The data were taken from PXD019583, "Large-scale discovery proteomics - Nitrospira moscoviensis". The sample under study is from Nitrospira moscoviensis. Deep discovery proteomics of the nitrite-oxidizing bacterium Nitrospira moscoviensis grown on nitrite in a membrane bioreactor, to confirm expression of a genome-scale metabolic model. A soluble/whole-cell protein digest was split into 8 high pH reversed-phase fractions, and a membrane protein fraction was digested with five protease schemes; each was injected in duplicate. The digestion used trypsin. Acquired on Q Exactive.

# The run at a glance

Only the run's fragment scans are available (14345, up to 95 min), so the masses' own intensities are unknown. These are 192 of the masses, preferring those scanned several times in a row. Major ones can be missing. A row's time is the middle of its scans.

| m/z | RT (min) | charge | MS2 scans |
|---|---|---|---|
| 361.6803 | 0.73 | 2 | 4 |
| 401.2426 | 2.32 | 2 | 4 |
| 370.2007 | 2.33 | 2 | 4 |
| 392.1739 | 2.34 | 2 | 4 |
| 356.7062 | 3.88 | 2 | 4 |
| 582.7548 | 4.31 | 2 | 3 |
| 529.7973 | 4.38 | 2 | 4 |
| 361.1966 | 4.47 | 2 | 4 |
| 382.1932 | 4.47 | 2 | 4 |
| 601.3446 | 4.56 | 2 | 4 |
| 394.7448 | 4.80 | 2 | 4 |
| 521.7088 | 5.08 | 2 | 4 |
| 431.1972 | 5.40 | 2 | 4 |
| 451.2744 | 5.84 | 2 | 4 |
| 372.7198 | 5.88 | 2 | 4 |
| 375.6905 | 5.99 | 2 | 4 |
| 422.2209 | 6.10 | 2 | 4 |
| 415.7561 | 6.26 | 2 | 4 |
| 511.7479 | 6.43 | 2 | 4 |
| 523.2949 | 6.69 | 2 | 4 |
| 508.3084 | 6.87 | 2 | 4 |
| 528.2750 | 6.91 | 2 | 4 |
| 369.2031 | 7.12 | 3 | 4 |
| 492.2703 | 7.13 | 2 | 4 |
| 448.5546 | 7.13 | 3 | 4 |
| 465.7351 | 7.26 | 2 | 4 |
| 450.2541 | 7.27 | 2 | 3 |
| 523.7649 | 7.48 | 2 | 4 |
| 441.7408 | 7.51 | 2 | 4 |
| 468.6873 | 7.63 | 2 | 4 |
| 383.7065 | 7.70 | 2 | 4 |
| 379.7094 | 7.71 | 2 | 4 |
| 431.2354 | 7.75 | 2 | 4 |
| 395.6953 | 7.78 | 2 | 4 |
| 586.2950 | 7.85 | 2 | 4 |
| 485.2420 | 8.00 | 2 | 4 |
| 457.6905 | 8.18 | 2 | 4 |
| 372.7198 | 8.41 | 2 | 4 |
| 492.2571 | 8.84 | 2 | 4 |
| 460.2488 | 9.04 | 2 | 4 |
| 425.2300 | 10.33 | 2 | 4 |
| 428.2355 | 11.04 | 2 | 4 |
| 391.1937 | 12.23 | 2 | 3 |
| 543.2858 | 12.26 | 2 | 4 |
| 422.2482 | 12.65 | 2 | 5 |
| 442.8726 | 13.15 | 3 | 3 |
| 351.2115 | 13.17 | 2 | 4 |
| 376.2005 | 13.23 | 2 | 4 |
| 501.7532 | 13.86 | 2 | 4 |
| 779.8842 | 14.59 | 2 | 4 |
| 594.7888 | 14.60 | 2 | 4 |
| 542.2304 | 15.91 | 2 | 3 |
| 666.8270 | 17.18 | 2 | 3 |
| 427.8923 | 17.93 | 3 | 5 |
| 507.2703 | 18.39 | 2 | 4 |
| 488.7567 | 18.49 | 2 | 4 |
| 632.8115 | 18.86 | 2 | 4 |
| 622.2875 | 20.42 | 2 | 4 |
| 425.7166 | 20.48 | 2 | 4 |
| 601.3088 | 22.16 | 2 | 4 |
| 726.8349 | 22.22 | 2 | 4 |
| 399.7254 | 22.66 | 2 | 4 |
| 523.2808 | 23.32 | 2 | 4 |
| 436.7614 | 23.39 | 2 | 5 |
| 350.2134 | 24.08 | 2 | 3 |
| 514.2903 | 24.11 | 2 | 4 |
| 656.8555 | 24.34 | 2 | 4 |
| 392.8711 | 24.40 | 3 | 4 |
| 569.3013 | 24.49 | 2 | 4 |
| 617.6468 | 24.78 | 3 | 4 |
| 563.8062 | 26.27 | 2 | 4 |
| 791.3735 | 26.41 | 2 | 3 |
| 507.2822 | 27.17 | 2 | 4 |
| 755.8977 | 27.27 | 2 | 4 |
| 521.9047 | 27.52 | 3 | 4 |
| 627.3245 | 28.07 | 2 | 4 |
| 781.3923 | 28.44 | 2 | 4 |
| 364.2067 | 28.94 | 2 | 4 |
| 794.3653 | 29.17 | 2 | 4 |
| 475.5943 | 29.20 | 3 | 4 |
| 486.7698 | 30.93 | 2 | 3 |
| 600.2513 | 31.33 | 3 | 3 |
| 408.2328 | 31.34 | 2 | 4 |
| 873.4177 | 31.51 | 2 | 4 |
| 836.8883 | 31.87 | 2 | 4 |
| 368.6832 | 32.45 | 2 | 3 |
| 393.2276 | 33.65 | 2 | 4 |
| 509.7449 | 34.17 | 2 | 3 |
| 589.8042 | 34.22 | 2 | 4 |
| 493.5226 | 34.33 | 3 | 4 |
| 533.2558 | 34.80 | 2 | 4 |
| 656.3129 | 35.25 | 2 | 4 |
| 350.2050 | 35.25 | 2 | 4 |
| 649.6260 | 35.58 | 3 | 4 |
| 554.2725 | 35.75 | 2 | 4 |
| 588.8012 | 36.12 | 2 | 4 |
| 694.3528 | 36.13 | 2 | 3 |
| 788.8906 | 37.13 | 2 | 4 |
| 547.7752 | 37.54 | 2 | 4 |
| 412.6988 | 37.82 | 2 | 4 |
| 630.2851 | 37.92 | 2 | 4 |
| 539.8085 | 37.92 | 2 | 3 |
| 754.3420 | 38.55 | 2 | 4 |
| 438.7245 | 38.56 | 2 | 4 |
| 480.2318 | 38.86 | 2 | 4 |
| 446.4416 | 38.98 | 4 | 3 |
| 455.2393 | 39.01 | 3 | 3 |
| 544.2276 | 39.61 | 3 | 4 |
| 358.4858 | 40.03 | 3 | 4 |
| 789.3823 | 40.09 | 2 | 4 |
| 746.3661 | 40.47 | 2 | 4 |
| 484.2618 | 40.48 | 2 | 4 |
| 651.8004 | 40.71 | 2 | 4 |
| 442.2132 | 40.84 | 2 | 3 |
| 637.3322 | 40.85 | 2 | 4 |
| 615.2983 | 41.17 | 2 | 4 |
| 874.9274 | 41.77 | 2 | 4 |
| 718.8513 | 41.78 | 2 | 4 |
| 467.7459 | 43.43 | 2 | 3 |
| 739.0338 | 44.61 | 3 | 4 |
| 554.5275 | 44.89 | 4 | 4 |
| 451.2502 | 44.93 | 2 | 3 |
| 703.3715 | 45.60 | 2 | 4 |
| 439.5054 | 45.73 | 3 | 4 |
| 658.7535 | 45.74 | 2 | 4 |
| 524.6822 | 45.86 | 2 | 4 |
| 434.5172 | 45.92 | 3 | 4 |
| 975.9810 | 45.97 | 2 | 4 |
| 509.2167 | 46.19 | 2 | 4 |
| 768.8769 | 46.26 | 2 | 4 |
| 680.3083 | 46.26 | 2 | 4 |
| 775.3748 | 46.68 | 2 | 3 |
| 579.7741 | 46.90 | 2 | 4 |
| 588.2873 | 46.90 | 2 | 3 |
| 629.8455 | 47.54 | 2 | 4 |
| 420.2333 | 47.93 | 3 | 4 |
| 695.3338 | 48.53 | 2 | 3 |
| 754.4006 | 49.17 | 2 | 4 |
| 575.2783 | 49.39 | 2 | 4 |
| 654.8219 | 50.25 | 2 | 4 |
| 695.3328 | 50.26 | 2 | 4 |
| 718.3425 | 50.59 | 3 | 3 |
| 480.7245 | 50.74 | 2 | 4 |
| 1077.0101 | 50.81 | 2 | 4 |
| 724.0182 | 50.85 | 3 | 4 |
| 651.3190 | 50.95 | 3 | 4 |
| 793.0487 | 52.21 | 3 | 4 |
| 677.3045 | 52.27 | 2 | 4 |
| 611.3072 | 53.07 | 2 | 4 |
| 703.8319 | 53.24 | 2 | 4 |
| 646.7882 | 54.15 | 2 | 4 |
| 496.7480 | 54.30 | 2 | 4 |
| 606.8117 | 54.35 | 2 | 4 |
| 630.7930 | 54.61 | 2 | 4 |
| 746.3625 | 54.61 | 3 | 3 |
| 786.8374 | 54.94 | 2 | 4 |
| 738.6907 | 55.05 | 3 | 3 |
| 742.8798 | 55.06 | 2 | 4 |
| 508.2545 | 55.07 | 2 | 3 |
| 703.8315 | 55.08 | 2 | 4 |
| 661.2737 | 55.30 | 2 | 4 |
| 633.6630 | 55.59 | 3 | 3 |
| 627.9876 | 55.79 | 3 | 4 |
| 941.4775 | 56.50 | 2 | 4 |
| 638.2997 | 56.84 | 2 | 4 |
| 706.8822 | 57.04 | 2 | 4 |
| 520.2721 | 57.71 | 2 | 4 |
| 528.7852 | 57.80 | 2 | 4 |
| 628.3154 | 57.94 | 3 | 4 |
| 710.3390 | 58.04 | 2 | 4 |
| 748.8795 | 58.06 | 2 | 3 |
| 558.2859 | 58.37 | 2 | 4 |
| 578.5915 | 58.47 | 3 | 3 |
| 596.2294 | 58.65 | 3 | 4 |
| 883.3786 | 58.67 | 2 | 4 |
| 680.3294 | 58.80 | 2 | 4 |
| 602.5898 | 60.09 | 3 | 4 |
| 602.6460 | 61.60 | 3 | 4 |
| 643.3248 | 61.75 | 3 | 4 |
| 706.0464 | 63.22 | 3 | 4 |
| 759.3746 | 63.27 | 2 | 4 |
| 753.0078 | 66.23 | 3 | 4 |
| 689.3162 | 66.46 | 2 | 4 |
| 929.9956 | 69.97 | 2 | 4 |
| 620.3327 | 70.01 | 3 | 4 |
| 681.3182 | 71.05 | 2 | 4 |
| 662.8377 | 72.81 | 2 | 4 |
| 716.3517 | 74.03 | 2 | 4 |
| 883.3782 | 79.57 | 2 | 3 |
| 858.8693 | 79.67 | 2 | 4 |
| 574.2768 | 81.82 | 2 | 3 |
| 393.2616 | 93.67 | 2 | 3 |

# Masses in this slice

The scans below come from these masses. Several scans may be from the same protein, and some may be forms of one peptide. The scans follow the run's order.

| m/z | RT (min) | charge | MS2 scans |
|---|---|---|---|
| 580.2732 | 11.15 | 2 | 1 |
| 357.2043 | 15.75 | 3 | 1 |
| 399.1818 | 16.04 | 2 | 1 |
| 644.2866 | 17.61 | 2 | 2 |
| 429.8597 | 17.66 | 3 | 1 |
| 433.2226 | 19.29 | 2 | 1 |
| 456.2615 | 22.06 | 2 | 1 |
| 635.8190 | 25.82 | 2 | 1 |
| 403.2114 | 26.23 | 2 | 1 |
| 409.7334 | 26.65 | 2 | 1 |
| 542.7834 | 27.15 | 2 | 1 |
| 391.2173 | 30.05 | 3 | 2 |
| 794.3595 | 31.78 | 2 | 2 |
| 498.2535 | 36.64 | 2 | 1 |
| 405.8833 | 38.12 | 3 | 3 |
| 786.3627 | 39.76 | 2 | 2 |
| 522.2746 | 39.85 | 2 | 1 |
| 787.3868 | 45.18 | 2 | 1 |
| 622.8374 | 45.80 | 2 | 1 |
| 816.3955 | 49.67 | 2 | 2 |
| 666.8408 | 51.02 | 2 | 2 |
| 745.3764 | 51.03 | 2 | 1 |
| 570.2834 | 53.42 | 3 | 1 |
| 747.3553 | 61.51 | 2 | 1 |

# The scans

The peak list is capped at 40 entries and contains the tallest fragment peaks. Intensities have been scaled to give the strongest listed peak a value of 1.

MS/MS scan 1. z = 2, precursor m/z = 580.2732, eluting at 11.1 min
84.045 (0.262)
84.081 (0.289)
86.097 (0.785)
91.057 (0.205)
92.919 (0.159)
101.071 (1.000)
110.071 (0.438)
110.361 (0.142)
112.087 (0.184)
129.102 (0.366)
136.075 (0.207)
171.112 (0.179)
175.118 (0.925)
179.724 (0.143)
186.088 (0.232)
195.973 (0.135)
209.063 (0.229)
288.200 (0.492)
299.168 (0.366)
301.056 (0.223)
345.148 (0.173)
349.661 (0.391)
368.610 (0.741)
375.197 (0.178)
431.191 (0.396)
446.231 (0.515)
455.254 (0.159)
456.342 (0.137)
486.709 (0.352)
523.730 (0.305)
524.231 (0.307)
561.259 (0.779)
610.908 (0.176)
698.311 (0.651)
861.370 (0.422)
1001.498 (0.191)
Peak labels:
  175.118 y1 +R
  375.197 y3 +AE
  446.231 y4 +A
  561.259 y5 +D
  698.311 y6 +H
  349.661 y6++
  861.370 y7 +Y
  431.191 y7++
  523.730 y9++ +GQ
  171.112 b2 +LG
  299.168 b3 +Q
  486.709 y8-NH3++
  84.045 Imm-E-H2O
  86.097 Imm-L/I
  101.071 Imm-Q
  110.071 Imm-H
  112.087 Imm-R-NH3
  136.075 Imm-Y
  524.231 y9++ 13C
Rank 1: LGQYHDAAER
Assignment confidence: very strong, 99%
Other possibilities: nothing close

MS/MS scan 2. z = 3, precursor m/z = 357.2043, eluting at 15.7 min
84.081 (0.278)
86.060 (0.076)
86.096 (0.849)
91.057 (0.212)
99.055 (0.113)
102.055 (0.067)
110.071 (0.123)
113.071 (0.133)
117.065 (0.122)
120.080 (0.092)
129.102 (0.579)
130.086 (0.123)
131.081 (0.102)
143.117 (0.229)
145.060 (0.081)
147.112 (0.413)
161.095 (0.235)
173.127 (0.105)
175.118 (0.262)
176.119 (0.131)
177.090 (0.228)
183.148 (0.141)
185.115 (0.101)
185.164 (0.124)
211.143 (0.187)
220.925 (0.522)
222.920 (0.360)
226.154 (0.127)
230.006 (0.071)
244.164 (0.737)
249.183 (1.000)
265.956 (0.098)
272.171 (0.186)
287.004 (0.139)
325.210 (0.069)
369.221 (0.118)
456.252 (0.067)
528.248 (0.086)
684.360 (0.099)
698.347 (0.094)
Peak labels:
  175.118 y1 +R
  272.171 y2 +P
  369.221 y3 +P
  185.115 y3++
  456.252 y4 +S
  684.360 y6 +VE
  145.060 b2 +GS
  117.065 a2
  84.081 Imm-K-NH3
  86.096 Imm-L/I
  102.055 Imm-E
Rank 1: GSIKVESPPR
Assignment confidence: very strong, 99%
Other possibilities: nothing close

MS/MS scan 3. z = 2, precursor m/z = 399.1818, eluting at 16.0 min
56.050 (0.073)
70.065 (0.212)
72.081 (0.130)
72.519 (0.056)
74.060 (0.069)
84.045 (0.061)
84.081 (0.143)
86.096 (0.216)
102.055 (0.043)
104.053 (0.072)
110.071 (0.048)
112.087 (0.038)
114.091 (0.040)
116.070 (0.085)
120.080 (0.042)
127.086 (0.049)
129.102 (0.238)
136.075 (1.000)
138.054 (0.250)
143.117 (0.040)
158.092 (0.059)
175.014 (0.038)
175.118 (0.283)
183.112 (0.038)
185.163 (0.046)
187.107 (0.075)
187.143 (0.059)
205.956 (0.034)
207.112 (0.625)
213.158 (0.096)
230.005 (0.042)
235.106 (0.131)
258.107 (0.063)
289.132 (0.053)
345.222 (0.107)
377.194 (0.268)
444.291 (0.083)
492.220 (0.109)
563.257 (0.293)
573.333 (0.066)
Peak labels:
  175.118 y1 +R
  377.194 y3 +AM
  492.220 y4 +D
  563.257 y5 +A
  235.106 b2 +AY
  158.092 y1-NH3
  289.132 y2-NH3
  207.112 a2
  258.107 internal ADA
  104.053 Imm-M
  112.087 Imm-R-NH3
  136.075 Imm-Y
Rank 1: AYADAMR
Assignment confidence: very strong, 99%
Other possibilities: nothing close

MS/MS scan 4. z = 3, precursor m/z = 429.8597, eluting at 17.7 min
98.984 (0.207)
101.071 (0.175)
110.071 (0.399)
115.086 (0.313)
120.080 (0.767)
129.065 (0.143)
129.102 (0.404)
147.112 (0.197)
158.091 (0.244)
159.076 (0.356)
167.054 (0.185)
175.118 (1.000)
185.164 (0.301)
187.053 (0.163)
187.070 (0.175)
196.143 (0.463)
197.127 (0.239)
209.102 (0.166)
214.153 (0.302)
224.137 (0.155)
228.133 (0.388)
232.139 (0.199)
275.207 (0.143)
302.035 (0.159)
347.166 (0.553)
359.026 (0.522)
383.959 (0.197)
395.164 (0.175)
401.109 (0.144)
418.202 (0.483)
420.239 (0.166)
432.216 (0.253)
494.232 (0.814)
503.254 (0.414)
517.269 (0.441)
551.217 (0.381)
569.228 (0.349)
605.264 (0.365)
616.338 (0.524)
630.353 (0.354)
Peak labels:
  175.118 y1 +R
  347.166 y3 +GD
  494.232 y4 +F
  187.070 b2 +DA
  395.164 b4 +AH
  569.228 b6 +SS
  158.091 y1-NH3
  605.264 y5-NH3
  551.217 b6-H2O
  159.076 a2
  209.102 internal AH
  101.071 Imm-Q
  110.071 Imm-H
  120.080 Imm-F
Rank 1: DAAHSSPQFGDR
Assignment confidence: very strong, 99%
Other possibilities: nothing close

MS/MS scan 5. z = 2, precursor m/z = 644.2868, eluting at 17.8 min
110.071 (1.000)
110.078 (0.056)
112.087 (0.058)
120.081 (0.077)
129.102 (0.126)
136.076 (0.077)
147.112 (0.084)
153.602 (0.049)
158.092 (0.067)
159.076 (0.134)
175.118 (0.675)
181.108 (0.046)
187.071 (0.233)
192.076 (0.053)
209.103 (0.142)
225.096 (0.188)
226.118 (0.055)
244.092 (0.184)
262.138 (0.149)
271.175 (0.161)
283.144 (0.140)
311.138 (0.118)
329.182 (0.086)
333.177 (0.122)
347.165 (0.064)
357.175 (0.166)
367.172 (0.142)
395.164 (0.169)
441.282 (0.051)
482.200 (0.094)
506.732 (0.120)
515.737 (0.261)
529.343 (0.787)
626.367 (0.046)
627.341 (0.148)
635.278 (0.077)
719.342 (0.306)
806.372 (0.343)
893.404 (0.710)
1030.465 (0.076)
Same neutral mass as scan 4, in a different charge state and at about the same time. The peaks in common include that scan's b2, b4, y1 and y3.
Peak labels:
  175.118 y1 +R
  347.165 y3 +GD
  719.342 y6 +PQF
  806.372 y7 +S
  893.404 y8 +S
  1030.465 y9 +H
  515.737 y9++
  187.071 b2 +DA
  395.164 b4 +AH
  482.200 b5 +S
  158.092 y1-NH3
  506.732 y9-H2O++
  159.076 a2
  367.172 a4
  635.278 precursor-H2O++
  181.108 internal AH-CO
  209.103 internal AH
  225.096 internal HS
  226.118 internal PQ
  110.071 Imm-H
  112.087 Imm-R-NH3
  120.081 Imm-F
Rank 1: DAAHSSPQFGDR
Assignment confidence: very strong, 99%
Other possibilities: nothing close

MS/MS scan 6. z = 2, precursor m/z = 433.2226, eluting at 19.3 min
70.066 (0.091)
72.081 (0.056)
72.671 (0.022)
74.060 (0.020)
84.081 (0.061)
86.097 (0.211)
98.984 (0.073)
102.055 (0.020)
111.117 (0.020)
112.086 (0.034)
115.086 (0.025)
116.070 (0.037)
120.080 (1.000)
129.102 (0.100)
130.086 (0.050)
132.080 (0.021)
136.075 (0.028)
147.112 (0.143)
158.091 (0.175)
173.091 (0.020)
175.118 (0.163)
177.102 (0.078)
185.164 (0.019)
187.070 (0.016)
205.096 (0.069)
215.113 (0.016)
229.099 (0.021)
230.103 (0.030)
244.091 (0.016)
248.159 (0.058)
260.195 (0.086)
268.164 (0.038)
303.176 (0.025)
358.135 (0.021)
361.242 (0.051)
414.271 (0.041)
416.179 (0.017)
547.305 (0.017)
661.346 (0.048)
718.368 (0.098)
Peak labels:
  147.112 y1 +K
  248.159 y2 +T
  361.242 y3 +L
  547.305 y5 +GE
  661.346 y7 +GG
  718.368 y8 +G
  205.096 b2 +FG
  129.102 y1-H2O
  130.086 y1-NH3
  177.102 a2
  187.070 internal GE
  244.091 internal GGE
  74.060 Imm-T
  84.081 Imm-K-NH3
  86.097 Imm-L/I
  102.055 Imm-E
  120.080 Imm-F
Rank 1: FGGGGELTK
Assignment confidence: very strong, 99%
Other possibilities: nothing close

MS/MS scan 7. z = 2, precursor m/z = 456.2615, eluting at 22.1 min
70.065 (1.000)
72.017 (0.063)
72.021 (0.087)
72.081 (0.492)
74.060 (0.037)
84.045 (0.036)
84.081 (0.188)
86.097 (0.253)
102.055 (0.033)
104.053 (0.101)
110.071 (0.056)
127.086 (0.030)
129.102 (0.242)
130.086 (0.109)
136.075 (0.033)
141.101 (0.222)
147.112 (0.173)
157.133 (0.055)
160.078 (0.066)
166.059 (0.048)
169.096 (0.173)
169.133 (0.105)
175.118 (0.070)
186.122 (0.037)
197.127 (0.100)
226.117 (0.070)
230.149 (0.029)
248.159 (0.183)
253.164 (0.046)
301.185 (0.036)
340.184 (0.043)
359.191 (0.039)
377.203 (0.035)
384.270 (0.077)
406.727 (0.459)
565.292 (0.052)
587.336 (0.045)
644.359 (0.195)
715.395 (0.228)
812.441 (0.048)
Peak labels:
  147.112 y1 +K
  248.159 y2 +T
  377.203 y3 +E
  587.336 y5 +PL
  644.359 y6 +G
  715.395 y7 +A
  812.441 y8 +P
  406.727 y8++
  197.127 b2 +VP
  129.102 y1-H2O
  130.086 y1-NH3
  230.149 y2-H2O
  359.191 y3-H2O
  169.133 a2
  141.101 internal PA-CO
  169.096 internal PA
  226.117 internal PAG
  340.184 internal PLE
  565.292 internal PAGPLE
  70.065 Imm-P
  72.081 Imm-V
  74.060 Imm-T
  84.045 Imm-E-H2O
  84.081 Imm-K-NH3
  86.097 Imm-L/I
  102.055 Imm-E
Rank 1: VPAGPLETK
Assignment confidence: very strong, 99%
Other possibilities: nothing close

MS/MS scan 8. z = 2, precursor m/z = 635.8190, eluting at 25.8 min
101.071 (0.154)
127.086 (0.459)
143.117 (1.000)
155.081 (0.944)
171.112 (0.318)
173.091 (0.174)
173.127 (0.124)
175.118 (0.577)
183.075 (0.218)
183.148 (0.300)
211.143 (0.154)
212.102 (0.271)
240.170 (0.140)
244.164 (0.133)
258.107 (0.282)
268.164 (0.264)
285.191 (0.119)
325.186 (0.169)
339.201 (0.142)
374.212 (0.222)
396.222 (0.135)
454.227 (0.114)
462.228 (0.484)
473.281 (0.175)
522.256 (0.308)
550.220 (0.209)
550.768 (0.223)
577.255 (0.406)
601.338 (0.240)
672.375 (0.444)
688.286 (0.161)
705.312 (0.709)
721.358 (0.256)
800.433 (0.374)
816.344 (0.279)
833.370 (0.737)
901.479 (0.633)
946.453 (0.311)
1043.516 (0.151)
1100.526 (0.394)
Peak labels:
  175.118 y1 +R
  462.228 y4 +SAE
  577.255 y5 +D
  705.312 y6 +Q
  833.370 y7 +Q
  946.453 y8 +L
  522.256 y9++ +P
  1100.526 y10 +G
  550.768 y10++
  171.112 b2 +AV
  325.186 b4 +GP
  688.286 y6-NH3
  816.344 y7-NH3
  143.117 a2
  127.086 internal GP-CO
  155.081 internal GP
  183.148 internal PL-CO
  211.143 internal PL
  268.164 internal GPL
  339.201 internal PLQ
  396.222 internal GPLQ
  101.071 Imm-Q
Rank 1: AVGPLQQDSAER
Assignment confidence: very strong, 99%
Other possibilities: nothing close
Another precursor seems to contribute: EAGLTQAQVAQR (2+), giving b3 258.107, y3 374.212, y4 473.281, y5 601.338, y6 672.375, y7 800.433, y8 901.479

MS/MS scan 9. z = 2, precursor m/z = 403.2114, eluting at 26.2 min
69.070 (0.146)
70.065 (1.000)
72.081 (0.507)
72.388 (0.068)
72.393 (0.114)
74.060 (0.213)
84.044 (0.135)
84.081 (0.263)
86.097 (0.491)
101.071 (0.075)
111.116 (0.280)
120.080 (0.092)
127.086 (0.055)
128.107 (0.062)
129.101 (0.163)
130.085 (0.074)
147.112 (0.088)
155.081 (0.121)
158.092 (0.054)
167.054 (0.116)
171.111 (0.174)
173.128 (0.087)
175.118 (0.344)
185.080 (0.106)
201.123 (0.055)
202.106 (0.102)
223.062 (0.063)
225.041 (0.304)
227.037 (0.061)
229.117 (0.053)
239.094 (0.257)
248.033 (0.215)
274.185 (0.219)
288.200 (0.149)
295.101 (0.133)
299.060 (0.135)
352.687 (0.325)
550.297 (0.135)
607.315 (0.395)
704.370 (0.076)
Peak labels:
  175.118 y1 +R
  274.185 y2 +V
  550.297 y4 +FE
  607.315 y5 +G
  704.370 y6 +P
  352.687 y6++
  158.092 y1-NH3
  74.060 a1
  171.111 a2
  127.086 internal PG-CO
  155.081 internal PG
  201.123 internal EV-CO
  229.117 internal EV
  70.065 Imm-P
  72.081 Imm-V
  84.044 Imm-E-H2O
  120.080 Imm-F
Rank 1: TPGFEVR
Assignment confidence: strong, 90%
Other possibilities: nothing close

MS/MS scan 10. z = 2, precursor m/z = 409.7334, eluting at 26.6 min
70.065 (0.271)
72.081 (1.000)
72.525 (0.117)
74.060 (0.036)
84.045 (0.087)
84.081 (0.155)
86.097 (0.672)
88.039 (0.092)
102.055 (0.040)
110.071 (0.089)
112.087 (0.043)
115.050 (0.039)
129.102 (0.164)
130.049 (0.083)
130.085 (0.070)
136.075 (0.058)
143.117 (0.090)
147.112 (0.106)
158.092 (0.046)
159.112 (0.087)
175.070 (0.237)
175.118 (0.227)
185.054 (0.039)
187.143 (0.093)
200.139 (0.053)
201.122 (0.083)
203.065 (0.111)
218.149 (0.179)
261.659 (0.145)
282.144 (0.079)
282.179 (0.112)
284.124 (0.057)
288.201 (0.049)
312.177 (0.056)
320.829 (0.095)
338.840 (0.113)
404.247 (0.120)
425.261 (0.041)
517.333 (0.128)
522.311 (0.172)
Peak labels:
  147.112 y1 +K
  218.149 y2 +A
  404.247 y4 +SV
  517.333 y5 +L
  203.065 b2 +DS
  129.102 y1-H2O
  130.085 y1-NH3
  200.139 y2-H2O
  201.122 y2-NH3
  185.054 b2-H2O
  284.124 b3-H2O
  88.039 a1
  175.070 a2
  72.081 Imm-V
  84.081 Imm-K-NH3
  86.097 Imm-L/I
Rank 1: DSVLSVAK
Assignment confidence: strong, 90%
Other possibilities: nothing close

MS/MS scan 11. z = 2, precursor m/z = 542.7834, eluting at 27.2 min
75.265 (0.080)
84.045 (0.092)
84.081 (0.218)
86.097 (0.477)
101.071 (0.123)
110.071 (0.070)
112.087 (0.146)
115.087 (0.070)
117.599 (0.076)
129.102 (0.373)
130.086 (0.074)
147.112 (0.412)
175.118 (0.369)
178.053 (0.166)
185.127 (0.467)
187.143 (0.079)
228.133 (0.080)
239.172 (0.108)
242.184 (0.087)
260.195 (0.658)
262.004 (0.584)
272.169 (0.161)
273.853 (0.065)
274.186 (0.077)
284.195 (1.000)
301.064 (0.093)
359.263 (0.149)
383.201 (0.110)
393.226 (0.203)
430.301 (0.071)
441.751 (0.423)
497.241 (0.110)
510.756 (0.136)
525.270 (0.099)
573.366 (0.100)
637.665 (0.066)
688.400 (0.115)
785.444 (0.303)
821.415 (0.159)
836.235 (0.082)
Peak labels:
  175.118 y1 +R
  274.186 y2 +V
  573.366 y5 +TVV
  688.400 y6 +D
  785.444 y7 +P
  393.226 y7++
  441.751 y8++ +P
  112.087 Imm-R-NH3
Rank 1: SDPPDTVVVR
Assignment confidence: very strong, 99%
Other possibilities: nothing close

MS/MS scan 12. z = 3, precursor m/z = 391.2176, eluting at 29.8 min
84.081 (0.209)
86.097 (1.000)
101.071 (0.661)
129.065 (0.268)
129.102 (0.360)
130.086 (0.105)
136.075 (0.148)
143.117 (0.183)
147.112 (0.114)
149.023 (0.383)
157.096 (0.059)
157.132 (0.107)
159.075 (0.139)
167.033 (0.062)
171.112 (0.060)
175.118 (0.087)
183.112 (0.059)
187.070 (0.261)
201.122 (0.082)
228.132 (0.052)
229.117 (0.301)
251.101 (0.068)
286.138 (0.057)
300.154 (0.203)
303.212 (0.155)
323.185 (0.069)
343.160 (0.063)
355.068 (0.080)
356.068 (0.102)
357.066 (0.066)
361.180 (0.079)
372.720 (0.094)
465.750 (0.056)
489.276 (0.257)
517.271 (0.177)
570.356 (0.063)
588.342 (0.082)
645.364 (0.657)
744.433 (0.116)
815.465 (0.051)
Peak labels:
  147.112 y1 +K
  303.212 y2 +R
  489.276 y4 +AD
  588.342 y5 +V
  645.364 y6 +G
  323.185 y6++
  744.433 y7 +V
  372.720 y7++
  815.465 y8 +A
  465.750 y9++ +D
  129.065 b2 +GA
  129.102 y1-H2O
  130.086 y1-NH3
  101.071 a2
  143.117 internal AV-CO
  157.096 internal VG
  159.075 internal DA-CO
  171.112 internal AV
  187.070 internal DA
  201.122 internal LD-CO
  228.132 internal AVG
  229.117 internal LD
  286.138 internal DAV
  300.154 internal ALD
  343.160 internal DAVG
  84.081 Imm-K-NH3
  86.097 Imm-L/I
Rank 1: GALDAVGVADRK
Assignment confidence: very strong, 99%
Other possibilities: nothing close

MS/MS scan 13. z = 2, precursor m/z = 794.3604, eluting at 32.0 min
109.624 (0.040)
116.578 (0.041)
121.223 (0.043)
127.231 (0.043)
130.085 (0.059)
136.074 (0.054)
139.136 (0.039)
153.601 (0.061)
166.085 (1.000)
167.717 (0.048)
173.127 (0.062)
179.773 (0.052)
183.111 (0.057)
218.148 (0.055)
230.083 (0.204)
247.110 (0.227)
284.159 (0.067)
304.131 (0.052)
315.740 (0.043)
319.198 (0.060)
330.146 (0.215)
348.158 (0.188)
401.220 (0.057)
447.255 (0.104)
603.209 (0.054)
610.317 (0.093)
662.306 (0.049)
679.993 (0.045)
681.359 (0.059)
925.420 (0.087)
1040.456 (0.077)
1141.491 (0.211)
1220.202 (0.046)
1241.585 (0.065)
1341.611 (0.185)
Peak labels:
  218.148 y2 +AK
  319.198 y3 +T
  447.255 y4 +Q
  610.317 y5 +Y
  681.359 y6 +A
  925.420 y8 +DE
  1040.456 y9 +D
  1341.611 y12 +TVT
  247.110 b2 +VM(ox)
  348.158 b3 +T
  1141.491 b10
  130.085 y1-NH3
  662.306 y12-H2O++
  183.111 b2-CH4SO
  284.159 b3-CH4SO
  330.146 b3-H2O
  136.074 Imm-Y
Rank 1: VM(ox)TVTDDEAYQTAK
Assignment confidence: very strong, 99%
Other possibilities: nothing close

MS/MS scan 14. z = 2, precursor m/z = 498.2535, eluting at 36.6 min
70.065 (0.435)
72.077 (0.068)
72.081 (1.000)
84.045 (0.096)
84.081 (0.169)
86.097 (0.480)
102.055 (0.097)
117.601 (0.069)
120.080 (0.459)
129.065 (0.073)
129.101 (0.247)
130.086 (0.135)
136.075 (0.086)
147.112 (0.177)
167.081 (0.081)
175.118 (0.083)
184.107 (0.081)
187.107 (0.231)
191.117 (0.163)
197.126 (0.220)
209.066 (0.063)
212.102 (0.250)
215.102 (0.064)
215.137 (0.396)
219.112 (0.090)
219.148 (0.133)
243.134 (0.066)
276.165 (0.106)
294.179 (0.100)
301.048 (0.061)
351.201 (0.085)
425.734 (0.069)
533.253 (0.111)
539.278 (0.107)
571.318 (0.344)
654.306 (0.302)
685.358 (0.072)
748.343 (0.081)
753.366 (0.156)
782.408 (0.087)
Peak labels:
  147.112 y1 +K
  294.179 y2 +F
  351.201 y3 +G
  539.278 y5 +ST
  654.306 y6 +D
  753.366 y7 +V
  243.134 b2 +EL
  129.101 y1-H2O
  130.086 y1-NH3
  102.055 a1
  215.137 a2
  187.107 internal VD-CO
  215.102 internal VD
  72.081 Imm-V
  84.045 Imm-E-H2O
  84.081 Imm-K-NH3
  86.097 Imm-L/I
  120.080 Imm-F
Rank 1: ELVDSTGFK
Assignment confidence: very strong, 99%
Other possibilities: nothing close

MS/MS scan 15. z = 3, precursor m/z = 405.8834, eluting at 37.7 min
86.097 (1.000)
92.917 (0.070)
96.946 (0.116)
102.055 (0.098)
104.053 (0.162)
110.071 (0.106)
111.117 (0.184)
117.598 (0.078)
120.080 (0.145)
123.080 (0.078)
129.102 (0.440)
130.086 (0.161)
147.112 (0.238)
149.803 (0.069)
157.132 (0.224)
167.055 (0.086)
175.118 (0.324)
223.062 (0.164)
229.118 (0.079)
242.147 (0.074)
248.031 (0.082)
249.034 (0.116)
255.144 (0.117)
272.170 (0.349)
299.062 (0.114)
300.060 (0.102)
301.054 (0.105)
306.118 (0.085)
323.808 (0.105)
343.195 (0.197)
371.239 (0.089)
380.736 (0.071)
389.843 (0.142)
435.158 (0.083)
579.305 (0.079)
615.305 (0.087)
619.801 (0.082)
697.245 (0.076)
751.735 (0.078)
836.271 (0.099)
Peak labels: no assignments
Rank 1: no peptide assigned

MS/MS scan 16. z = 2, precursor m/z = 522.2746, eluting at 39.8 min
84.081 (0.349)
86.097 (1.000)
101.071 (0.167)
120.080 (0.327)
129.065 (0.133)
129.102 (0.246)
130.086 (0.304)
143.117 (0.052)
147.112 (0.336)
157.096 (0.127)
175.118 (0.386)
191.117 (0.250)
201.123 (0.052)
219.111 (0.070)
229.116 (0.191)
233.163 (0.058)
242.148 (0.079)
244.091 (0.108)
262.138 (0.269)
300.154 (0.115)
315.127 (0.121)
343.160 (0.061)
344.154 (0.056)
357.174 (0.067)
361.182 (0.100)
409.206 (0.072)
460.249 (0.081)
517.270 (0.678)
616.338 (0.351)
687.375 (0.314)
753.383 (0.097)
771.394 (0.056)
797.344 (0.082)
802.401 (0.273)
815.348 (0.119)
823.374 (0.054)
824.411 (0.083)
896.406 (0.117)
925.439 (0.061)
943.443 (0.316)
Relative to scan 12, this peptide measures about 128.10 Da lighter. Recurring here: scan 12's b2. Moved by the same mass: that scan's y2 to 175.118 (y1 here), y4 to 361.182 (y3 here), y5 to 460.249 (y4 here), y6 to 517.270 (y5 here), y7 to 616.338 (y6 here).
Peak labels:
  175.118 y1 +R
  361.182 y3 +AD
  460.249 y4 +V
  517.270 y5 +G
  616.338 y6 +V
  687.375 y7 +A
  802.401 y8 +D
  129.065 b2 +GA
  242.148 b3 +L
  357.174 b4 +D
  344.154 y3-NH3
  101.071 a2
  129.102 internal VG-CO
  157.096 internal VG
  201.123 internal LD-CO
  229.116 internal LD
  300.154 internal ALD
  343.160 internal DAVG
  86.097 Imm-L/I
Rank 1: GALDAVGVADR
Assignment confidence: very strong, 99%
Other possibilities: nothing close

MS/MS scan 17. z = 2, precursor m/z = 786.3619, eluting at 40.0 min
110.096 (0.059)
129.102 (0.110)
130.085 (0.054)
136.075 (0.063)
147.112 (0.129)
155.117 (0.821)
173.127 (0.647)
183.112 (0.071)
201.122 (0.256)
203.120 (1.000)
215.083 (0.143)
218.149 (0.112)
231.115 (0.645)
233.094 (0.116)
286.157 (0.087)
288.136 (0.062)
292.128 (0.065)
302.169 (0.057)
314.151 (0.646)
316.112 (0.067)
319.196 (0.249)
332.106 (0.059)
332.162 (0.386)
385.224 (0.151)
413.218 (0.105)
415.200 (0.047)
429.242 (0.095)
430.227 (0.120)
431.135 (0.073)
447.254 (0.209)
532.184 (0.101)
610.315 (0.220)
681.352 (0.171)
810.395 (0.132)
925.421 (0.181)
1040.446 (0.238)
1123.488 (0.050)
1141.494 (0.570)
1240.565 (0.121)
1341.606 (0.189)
Relative to scan 13, this peptide measures about 16.00 Da lighter. The peaks in common include scan 13's y2, y3, y4, y5, y6, y8, y9 and y12. Moved by the same mass: scan 13's b2 to 231.115, b3 to 332.162.
Peak labels:
  147.112 y1 +K
  218.149 y2 +A
  319.196 y3 +T
  447.254 y4 +Q
  610.315 y5 +Y
  681.352 y6 +A
  810.395 y7 +E
  925.421 y8 +D
  1040.446 y9 +D
  1141.494 y10 +T
  1240.565 y11 +V
  1341.606 y12 +T
  231.115 b2 +VM
  332.162 b3 +T
  129.102 y1-H2O
  130.085 y1-NH3
  201.122 y2-NH3
  302.169 y3-NH3
  429.242 y4-H2O
  430.227 y4-NH3
  1123.488 y10-H2O
  314.151 b3-H2O
  413.218 b4-H2O
  203.120 a2
  215.083 internal MT-H2O
  233.094 internal MT
  292.128 internal YQ
  316.112 internal DEA
  332.106 internal TDD
  136.075 Imm-Y
Rank 1: VMTVTDDEAYQTAK
Assignment confidence: very strong, 99%
Other possibilities: nothing close

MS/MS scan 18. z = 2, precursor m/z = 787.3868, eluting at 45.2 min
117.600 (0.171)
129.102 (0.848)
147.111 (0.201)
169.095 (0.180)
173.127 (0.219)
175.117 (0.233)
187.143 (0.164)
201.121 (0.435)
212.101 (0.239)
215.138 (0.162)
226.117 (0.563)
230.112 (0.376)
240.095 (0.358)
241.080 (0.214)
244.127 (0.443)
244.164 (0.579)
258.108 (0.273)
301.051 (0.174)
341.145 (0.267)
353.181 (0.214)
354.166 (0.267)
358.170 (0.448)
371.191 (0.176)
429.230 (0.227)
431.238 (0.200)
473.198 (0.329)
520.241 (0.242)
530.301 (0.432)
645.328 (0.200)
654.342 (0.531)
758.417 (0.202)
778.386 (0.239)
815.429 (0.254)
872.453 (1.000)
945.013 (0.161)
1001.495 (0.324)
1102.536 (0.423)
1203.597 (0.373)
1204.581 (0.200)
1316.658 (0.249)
Peak labels:
  175.117 y1 +R
  431.238 y4 +AGQ
  530.301 y5 +V
  645.328 y6 +D
  758.417 y7 +L
  815.429 y8 +G
  872.453 y9 +G
  1001.495 y10 +E
  1102.536 y11 +T
  1203.597 y12 +T
  1316.658 y13 +L
  258.108 b2 +QE
  371.191 b3 +L
  240.095 b2-H2O
  241.080 b2-NH3
  353.181 b3-H2O
  354.166 b3-NH3
  230.112 a2
  778.386 precursor-H2O++
  187.143 internal LT-CO
  215.138 internal LT
Rank 1: QELTTEGGLDVAGQR
Assignment confidence: very strong, 99%
Other possibilities: nothing close

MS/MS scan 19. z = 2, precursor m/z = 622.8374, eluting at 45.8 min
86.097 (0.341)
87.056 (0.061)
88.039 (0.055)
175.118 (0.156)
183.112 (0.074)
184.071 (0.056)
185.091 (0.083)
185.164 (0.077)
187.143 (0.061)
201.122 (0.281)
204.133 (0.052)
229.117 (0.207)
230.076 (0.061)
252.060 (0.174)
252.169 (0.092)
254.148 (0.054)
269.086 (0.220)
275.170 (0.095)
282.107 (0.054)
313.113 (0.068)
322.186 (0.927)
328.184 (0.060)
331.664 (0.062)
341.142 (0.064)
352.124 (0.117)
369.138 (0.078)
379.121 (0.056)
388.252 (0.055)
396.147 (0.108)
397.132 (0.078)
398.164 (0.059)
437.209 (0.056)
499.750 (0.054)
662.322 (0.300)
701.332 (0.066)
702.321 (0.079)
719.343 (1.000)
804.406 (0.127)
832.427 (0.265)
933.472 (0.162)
Peak labels:
  204.133 y2 +GK
  275.170 y3 +A
  388.252 y4 +I
  804.406 y8
  229.117 b2 +EV
  328.184 b3 +V
  201.122 a2
  86.097 Imm-L/I
  88.039 Imm-D
Rank 1: EVVITEDAIAGK
Assignment confidence: very strong, 99%
Other possibilities: nothing close

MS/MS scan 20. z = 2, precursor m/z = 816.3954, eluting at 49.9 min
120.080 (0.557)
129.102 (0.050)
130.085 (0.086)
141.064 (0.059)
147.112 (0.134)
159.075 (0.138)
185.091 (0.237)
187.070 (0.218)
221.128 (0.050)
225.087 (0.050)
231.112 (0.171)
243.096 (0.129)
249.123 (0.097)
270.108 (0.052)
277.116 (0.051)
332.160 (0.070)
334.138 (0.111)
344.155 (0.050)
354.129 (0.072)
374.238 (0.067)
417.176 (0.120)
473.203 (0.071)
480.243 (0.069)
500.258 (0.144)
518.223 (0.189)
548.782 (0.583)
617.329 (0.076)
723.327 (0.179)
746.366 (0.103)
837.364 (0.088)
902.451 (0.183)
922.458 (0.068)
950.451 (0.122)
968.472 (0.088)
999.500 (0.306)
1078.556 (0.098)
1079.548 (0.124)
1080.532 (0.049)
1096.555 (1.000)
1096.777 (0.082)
Peak labels:
  147.112 y1 +K
  374.238 y3 +NI
  746.366 y6 +EQD
  902.451 y8 +GV
  999.500 y9 +P
  500.258 y9++
  1096.555 y10 +P
  548.782 y10++
  187.070 b2 +GE
  334.138 b3 +F
  129.102 y1-H2O
  130.085 y1-NH3
  1078.556 y10-H2O
  417.176 b4-H2O
  518.223 b5-H2O
  159.075 a2
  221.128 internal FT-CO
  231.112 internal FT-H2O
  249.123 internal FT
  277.116 internal EF
  480.243 internal PPGVE
  120.080 Imm-F
Rank 1: GEFTTPPGVEQDNIK
Assignment confidence: very strong, 99%
Other possibilities: nothing close

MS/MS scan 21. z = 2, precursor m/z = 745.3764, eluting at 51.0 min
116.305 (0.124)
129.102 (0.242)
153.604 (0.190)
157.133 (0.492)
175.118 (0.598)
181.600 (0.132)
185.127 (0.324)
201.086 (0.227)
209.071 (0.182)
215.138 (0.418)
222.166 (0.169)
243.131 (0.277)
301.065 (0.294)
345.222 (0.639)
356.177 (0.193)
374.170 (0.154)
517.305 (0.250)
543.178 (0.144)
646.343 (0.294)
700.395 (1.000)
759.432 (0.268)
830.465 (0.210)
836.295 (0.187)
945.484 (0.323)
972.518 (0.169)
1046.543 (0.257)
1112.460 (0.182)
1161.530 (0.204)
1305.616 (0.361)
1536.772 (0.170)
Peak labels:
  175.118 y1 +R
  517.305 y4 +QTI
  646.343 y5 +E
  759.432 y6 +I
  830.465 y7 +A
  945.484 y8 +D
  1046.543 y9 +T
  1305.616 y12 +GSD
  185.127 b2 +LA
  157.133 a2
Rank 1: LAGSDTDAIEQTIR
Assignment confidence: very strong, 99%
Other possibilities: nothing close

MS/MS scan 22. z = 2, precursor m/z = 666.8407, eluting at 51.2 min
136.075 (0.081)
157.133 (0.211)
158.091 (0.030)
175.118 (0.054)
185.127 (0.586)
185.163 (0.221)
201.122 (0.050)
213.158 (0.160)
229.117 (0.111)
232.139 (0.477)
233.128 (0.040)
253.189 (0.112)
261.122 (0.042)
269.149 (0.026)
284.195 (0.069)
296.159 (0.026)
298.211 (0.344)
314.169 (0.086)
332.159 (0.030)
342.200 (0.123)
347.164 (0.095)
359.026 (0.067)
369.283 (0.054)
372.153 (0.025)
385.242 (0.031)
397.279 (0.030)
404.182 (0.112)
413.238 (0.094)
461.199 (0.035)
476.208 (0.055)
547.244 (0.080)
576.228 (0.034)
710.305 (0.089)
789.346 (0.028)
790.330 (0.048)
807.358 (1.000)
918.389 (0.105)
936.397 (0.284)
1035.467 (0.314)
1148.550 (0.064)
Peak labels:
  175.118 y1 +R
  232.139 y2 +G
  347.164 y3 +D
  476.208 y4 +E
  547.244 y5 +A
  710.305 y6 +Y
  807.358 y7 +P
  404.182 y7++
  936.397 y8 +E
  1035.467 y9 +V
  1148.550 y10 +I
  185.127 b2 +LA
  298.211 b3 +I
  397.279 b4 +V
  158.091 y1-NH3
  789.346 y7-H2O
  790.330 y7-NH3
  918.389 y8-H2O
  157.133 a2
  369.283 a4
  185.163 internal IV-CO
  201.122 internal VE-CO
  213.158 internal IV
  229.117 internal VE
  233.128 internal PY-CO
  261.122 internal PY
  284.195 internal AIV
  332.159 internal PYA
  342.200 internal IVE
  413.238 internal AIVE
  461.199 internal EPYA
  576.228 internal PYAED
  136.075 Imm-Y
Rank 1: LAIVEPYAEDGR
Assignment confidence: very strong, 99%
Other possibilities: nothing close

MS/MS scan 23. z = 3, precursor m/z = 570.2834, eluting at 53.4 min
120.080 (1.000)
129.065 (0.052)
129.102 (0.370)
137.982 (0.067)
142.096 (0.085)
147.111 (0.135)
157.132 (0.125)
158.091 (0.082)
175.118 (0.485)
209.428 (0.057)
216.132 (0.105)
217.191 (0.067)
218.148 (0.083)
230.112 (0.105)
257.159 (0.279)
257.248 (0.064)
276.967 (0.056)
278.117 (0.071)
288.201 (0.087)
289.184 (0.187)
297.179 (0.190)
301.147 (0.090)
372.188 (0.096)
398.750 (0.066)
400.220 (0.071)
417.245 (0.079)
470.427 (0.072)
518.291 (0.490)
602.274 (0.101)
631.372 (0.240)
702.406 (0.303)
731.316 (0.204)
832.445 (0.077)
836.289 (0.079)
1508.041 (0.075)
Peak labels:
  147.111 y1 +K
  218.148 y2 +A
  289.184 y3 +A
  417.245 y4 +Q
  518.291 y5 +T
  631.372 y6 +I
  702.406 y7 +A
  216.132 b2 +SK
  602.274 b6
  731.316 b7 +E
  129.102 y1-H2O
  400.220 y4-NH3
  230.112 internal TQ
  301.147 internal TQA
  372.188 internal TQAA
  120.080 Imm-F
Rank 1: SKEADAEFEAITQAAK
Assignment confidence: very strong, 99%
Other possibilities: nothing close

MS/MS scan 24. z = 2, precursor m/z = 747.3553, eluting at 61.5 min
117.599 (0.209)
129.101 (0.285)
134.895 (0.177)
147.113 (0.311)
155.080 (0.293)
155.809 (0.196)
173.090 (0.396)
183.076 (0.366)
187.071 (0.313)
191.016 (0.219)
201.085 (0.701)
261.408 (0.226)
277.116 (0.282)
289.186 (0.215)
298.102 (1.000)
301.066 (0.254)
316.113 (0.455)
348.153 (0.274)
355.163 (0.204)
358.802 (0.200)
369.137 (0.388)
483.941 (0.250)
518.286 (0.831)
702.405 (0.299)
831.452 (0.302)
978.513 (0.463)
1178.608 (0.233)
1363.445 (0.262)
Relative to scan 23, this peptide measures about 215.13 Da lighter. Shared peaks include scan 23's y1, y3, y5 and y7.
Peak labels:
  147.113 y1 +K
  289.186 y3 +AA
  518.286 y5 +TQ
  702.405 y7 +AI
  831.452 y8 +E
  978.513 y9 +F
  1178.608 y11 +AE
  201.085 b2 +EA
  316.113 b3 +D
  129.101 y1-H2O
  183.076 b2-H2O
  298.102 b3-H2O
  369.137 b4-H2O
  173.090 a2
  187.071 internal AD
  277.116 internal EF
  348.153 internal AEF
Rank 1: EADAEFEAITQAAK
Assignment confidence: very strong, 99%
Other possibilities: nothing close

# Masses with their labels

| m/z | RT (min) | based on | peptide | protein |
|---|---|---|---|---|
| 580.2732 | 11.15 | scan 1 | LGQYHDAAER | Uncharacterized protein (A0A0K2GJT0) |
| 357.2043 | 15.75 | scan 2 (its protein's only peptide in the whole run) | GSIKVESPPR | Putative Transcriptional regulator, Crp/Fnr family (A0A0K2GFD1) (rests on one peptide) |
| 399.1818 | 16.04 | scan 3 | AYADAMR | Uncharacterized protein (A0A0K2GJT0) |
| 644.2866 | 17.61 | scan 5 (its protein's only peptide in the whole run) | DAAHSSPQFGDR | hemB (rests on one peptide) |
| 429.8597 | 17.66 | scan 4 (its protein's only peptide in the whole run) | DAAHSSPQFGDR | hemB (rests on one peptide) |
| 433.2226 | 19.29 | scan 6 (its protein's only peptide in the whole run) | FGGGGELTK | Transcriptional regulator, AraC family (A0A0K2GB84) (rests on one peptide) |
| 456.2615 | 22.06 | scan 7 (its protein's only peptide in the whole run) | VPAGPLETK | sdhA (rests on one peptide) |
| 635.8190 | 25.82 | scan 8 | AVGPLQQDSAER | Farnesyl-diphosphate farnesyltransferase (A0A0K2G9E9) |
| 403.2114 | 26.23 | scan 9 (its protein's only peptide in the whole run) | TPGFEVR | Uncharacterized protein (A0A0K2GEN2) (rests on one peptide) |
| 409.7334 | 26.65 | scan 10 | DSVLSVAK | napG |
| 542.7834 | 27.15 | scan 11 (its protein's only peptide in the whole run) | SDPPDTVVVR | Uncharacterized protein (A0A0K2GHC0) (rests on one peptide) |
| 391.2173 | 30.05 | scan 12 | GALDAVGVADRK | rpsL |
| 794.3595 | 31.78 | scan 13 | VM(ox)TVTDDEAYQTAK | cysK |
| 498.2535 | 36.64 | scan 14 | ELVDSTGFK | Haemolysin-type calcium binding-related domain-containing protein (A0A0K2G9D8) |
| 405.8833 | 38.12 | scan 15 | unknown | - |
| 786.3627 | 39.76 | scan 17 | VMTVTDDEAYQTAK | cysK |
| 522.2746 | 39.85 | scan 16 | GALDAVGVADR | rpsL |
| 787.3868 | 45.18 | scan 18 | QELTTEGGLDVAGQR | pdxJ |
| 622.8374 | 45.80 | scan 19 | EVVITEDAIAGK | clpX |
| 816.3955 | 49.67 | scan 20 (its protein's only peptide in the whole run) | GEFTTPPGVEQDNIK | Uncharacterized protein (A0A0K2GI30) (rests on one peptide) |
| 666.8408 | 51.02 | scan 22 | LAIVEPYAEDGR | Ribosome hibernation promoting factor (A0A0K2GAN6) |
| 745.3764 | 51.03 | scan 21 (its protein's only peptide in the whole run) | LAGSDTDAIEQTIR | SnoaL-like domain-containing protein (A0A0K2GIC2) (rests on one peptide) |
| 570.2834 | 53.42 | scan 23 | SKEADAEFEAITQAAK | pdxJ |
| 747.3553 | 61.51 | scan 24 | EADAEFEAITQAAK | pdxJ |

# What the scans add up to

- Scans 1 and 3: 2 peptides of Uncharacterized protein (NITMOv2_4828, A0A0K2GJT0). These scans cover residues 184-190 and 294-303 of its 575 residues.
- Scans 12 and 16: 2 peptides of Small ribosomal subunit protein uS12 (rpsL, A0A0K2G9T8). These scans cover residues 100-111 of its 123 residues.
- Scans 18, 23 and 24: 3 peptides of Pyridoxine 5'-phosphate synthase (pdxJ, A0A0K2GIY9). These scans cover residues 97-111 and 163-178 of its 237 residues.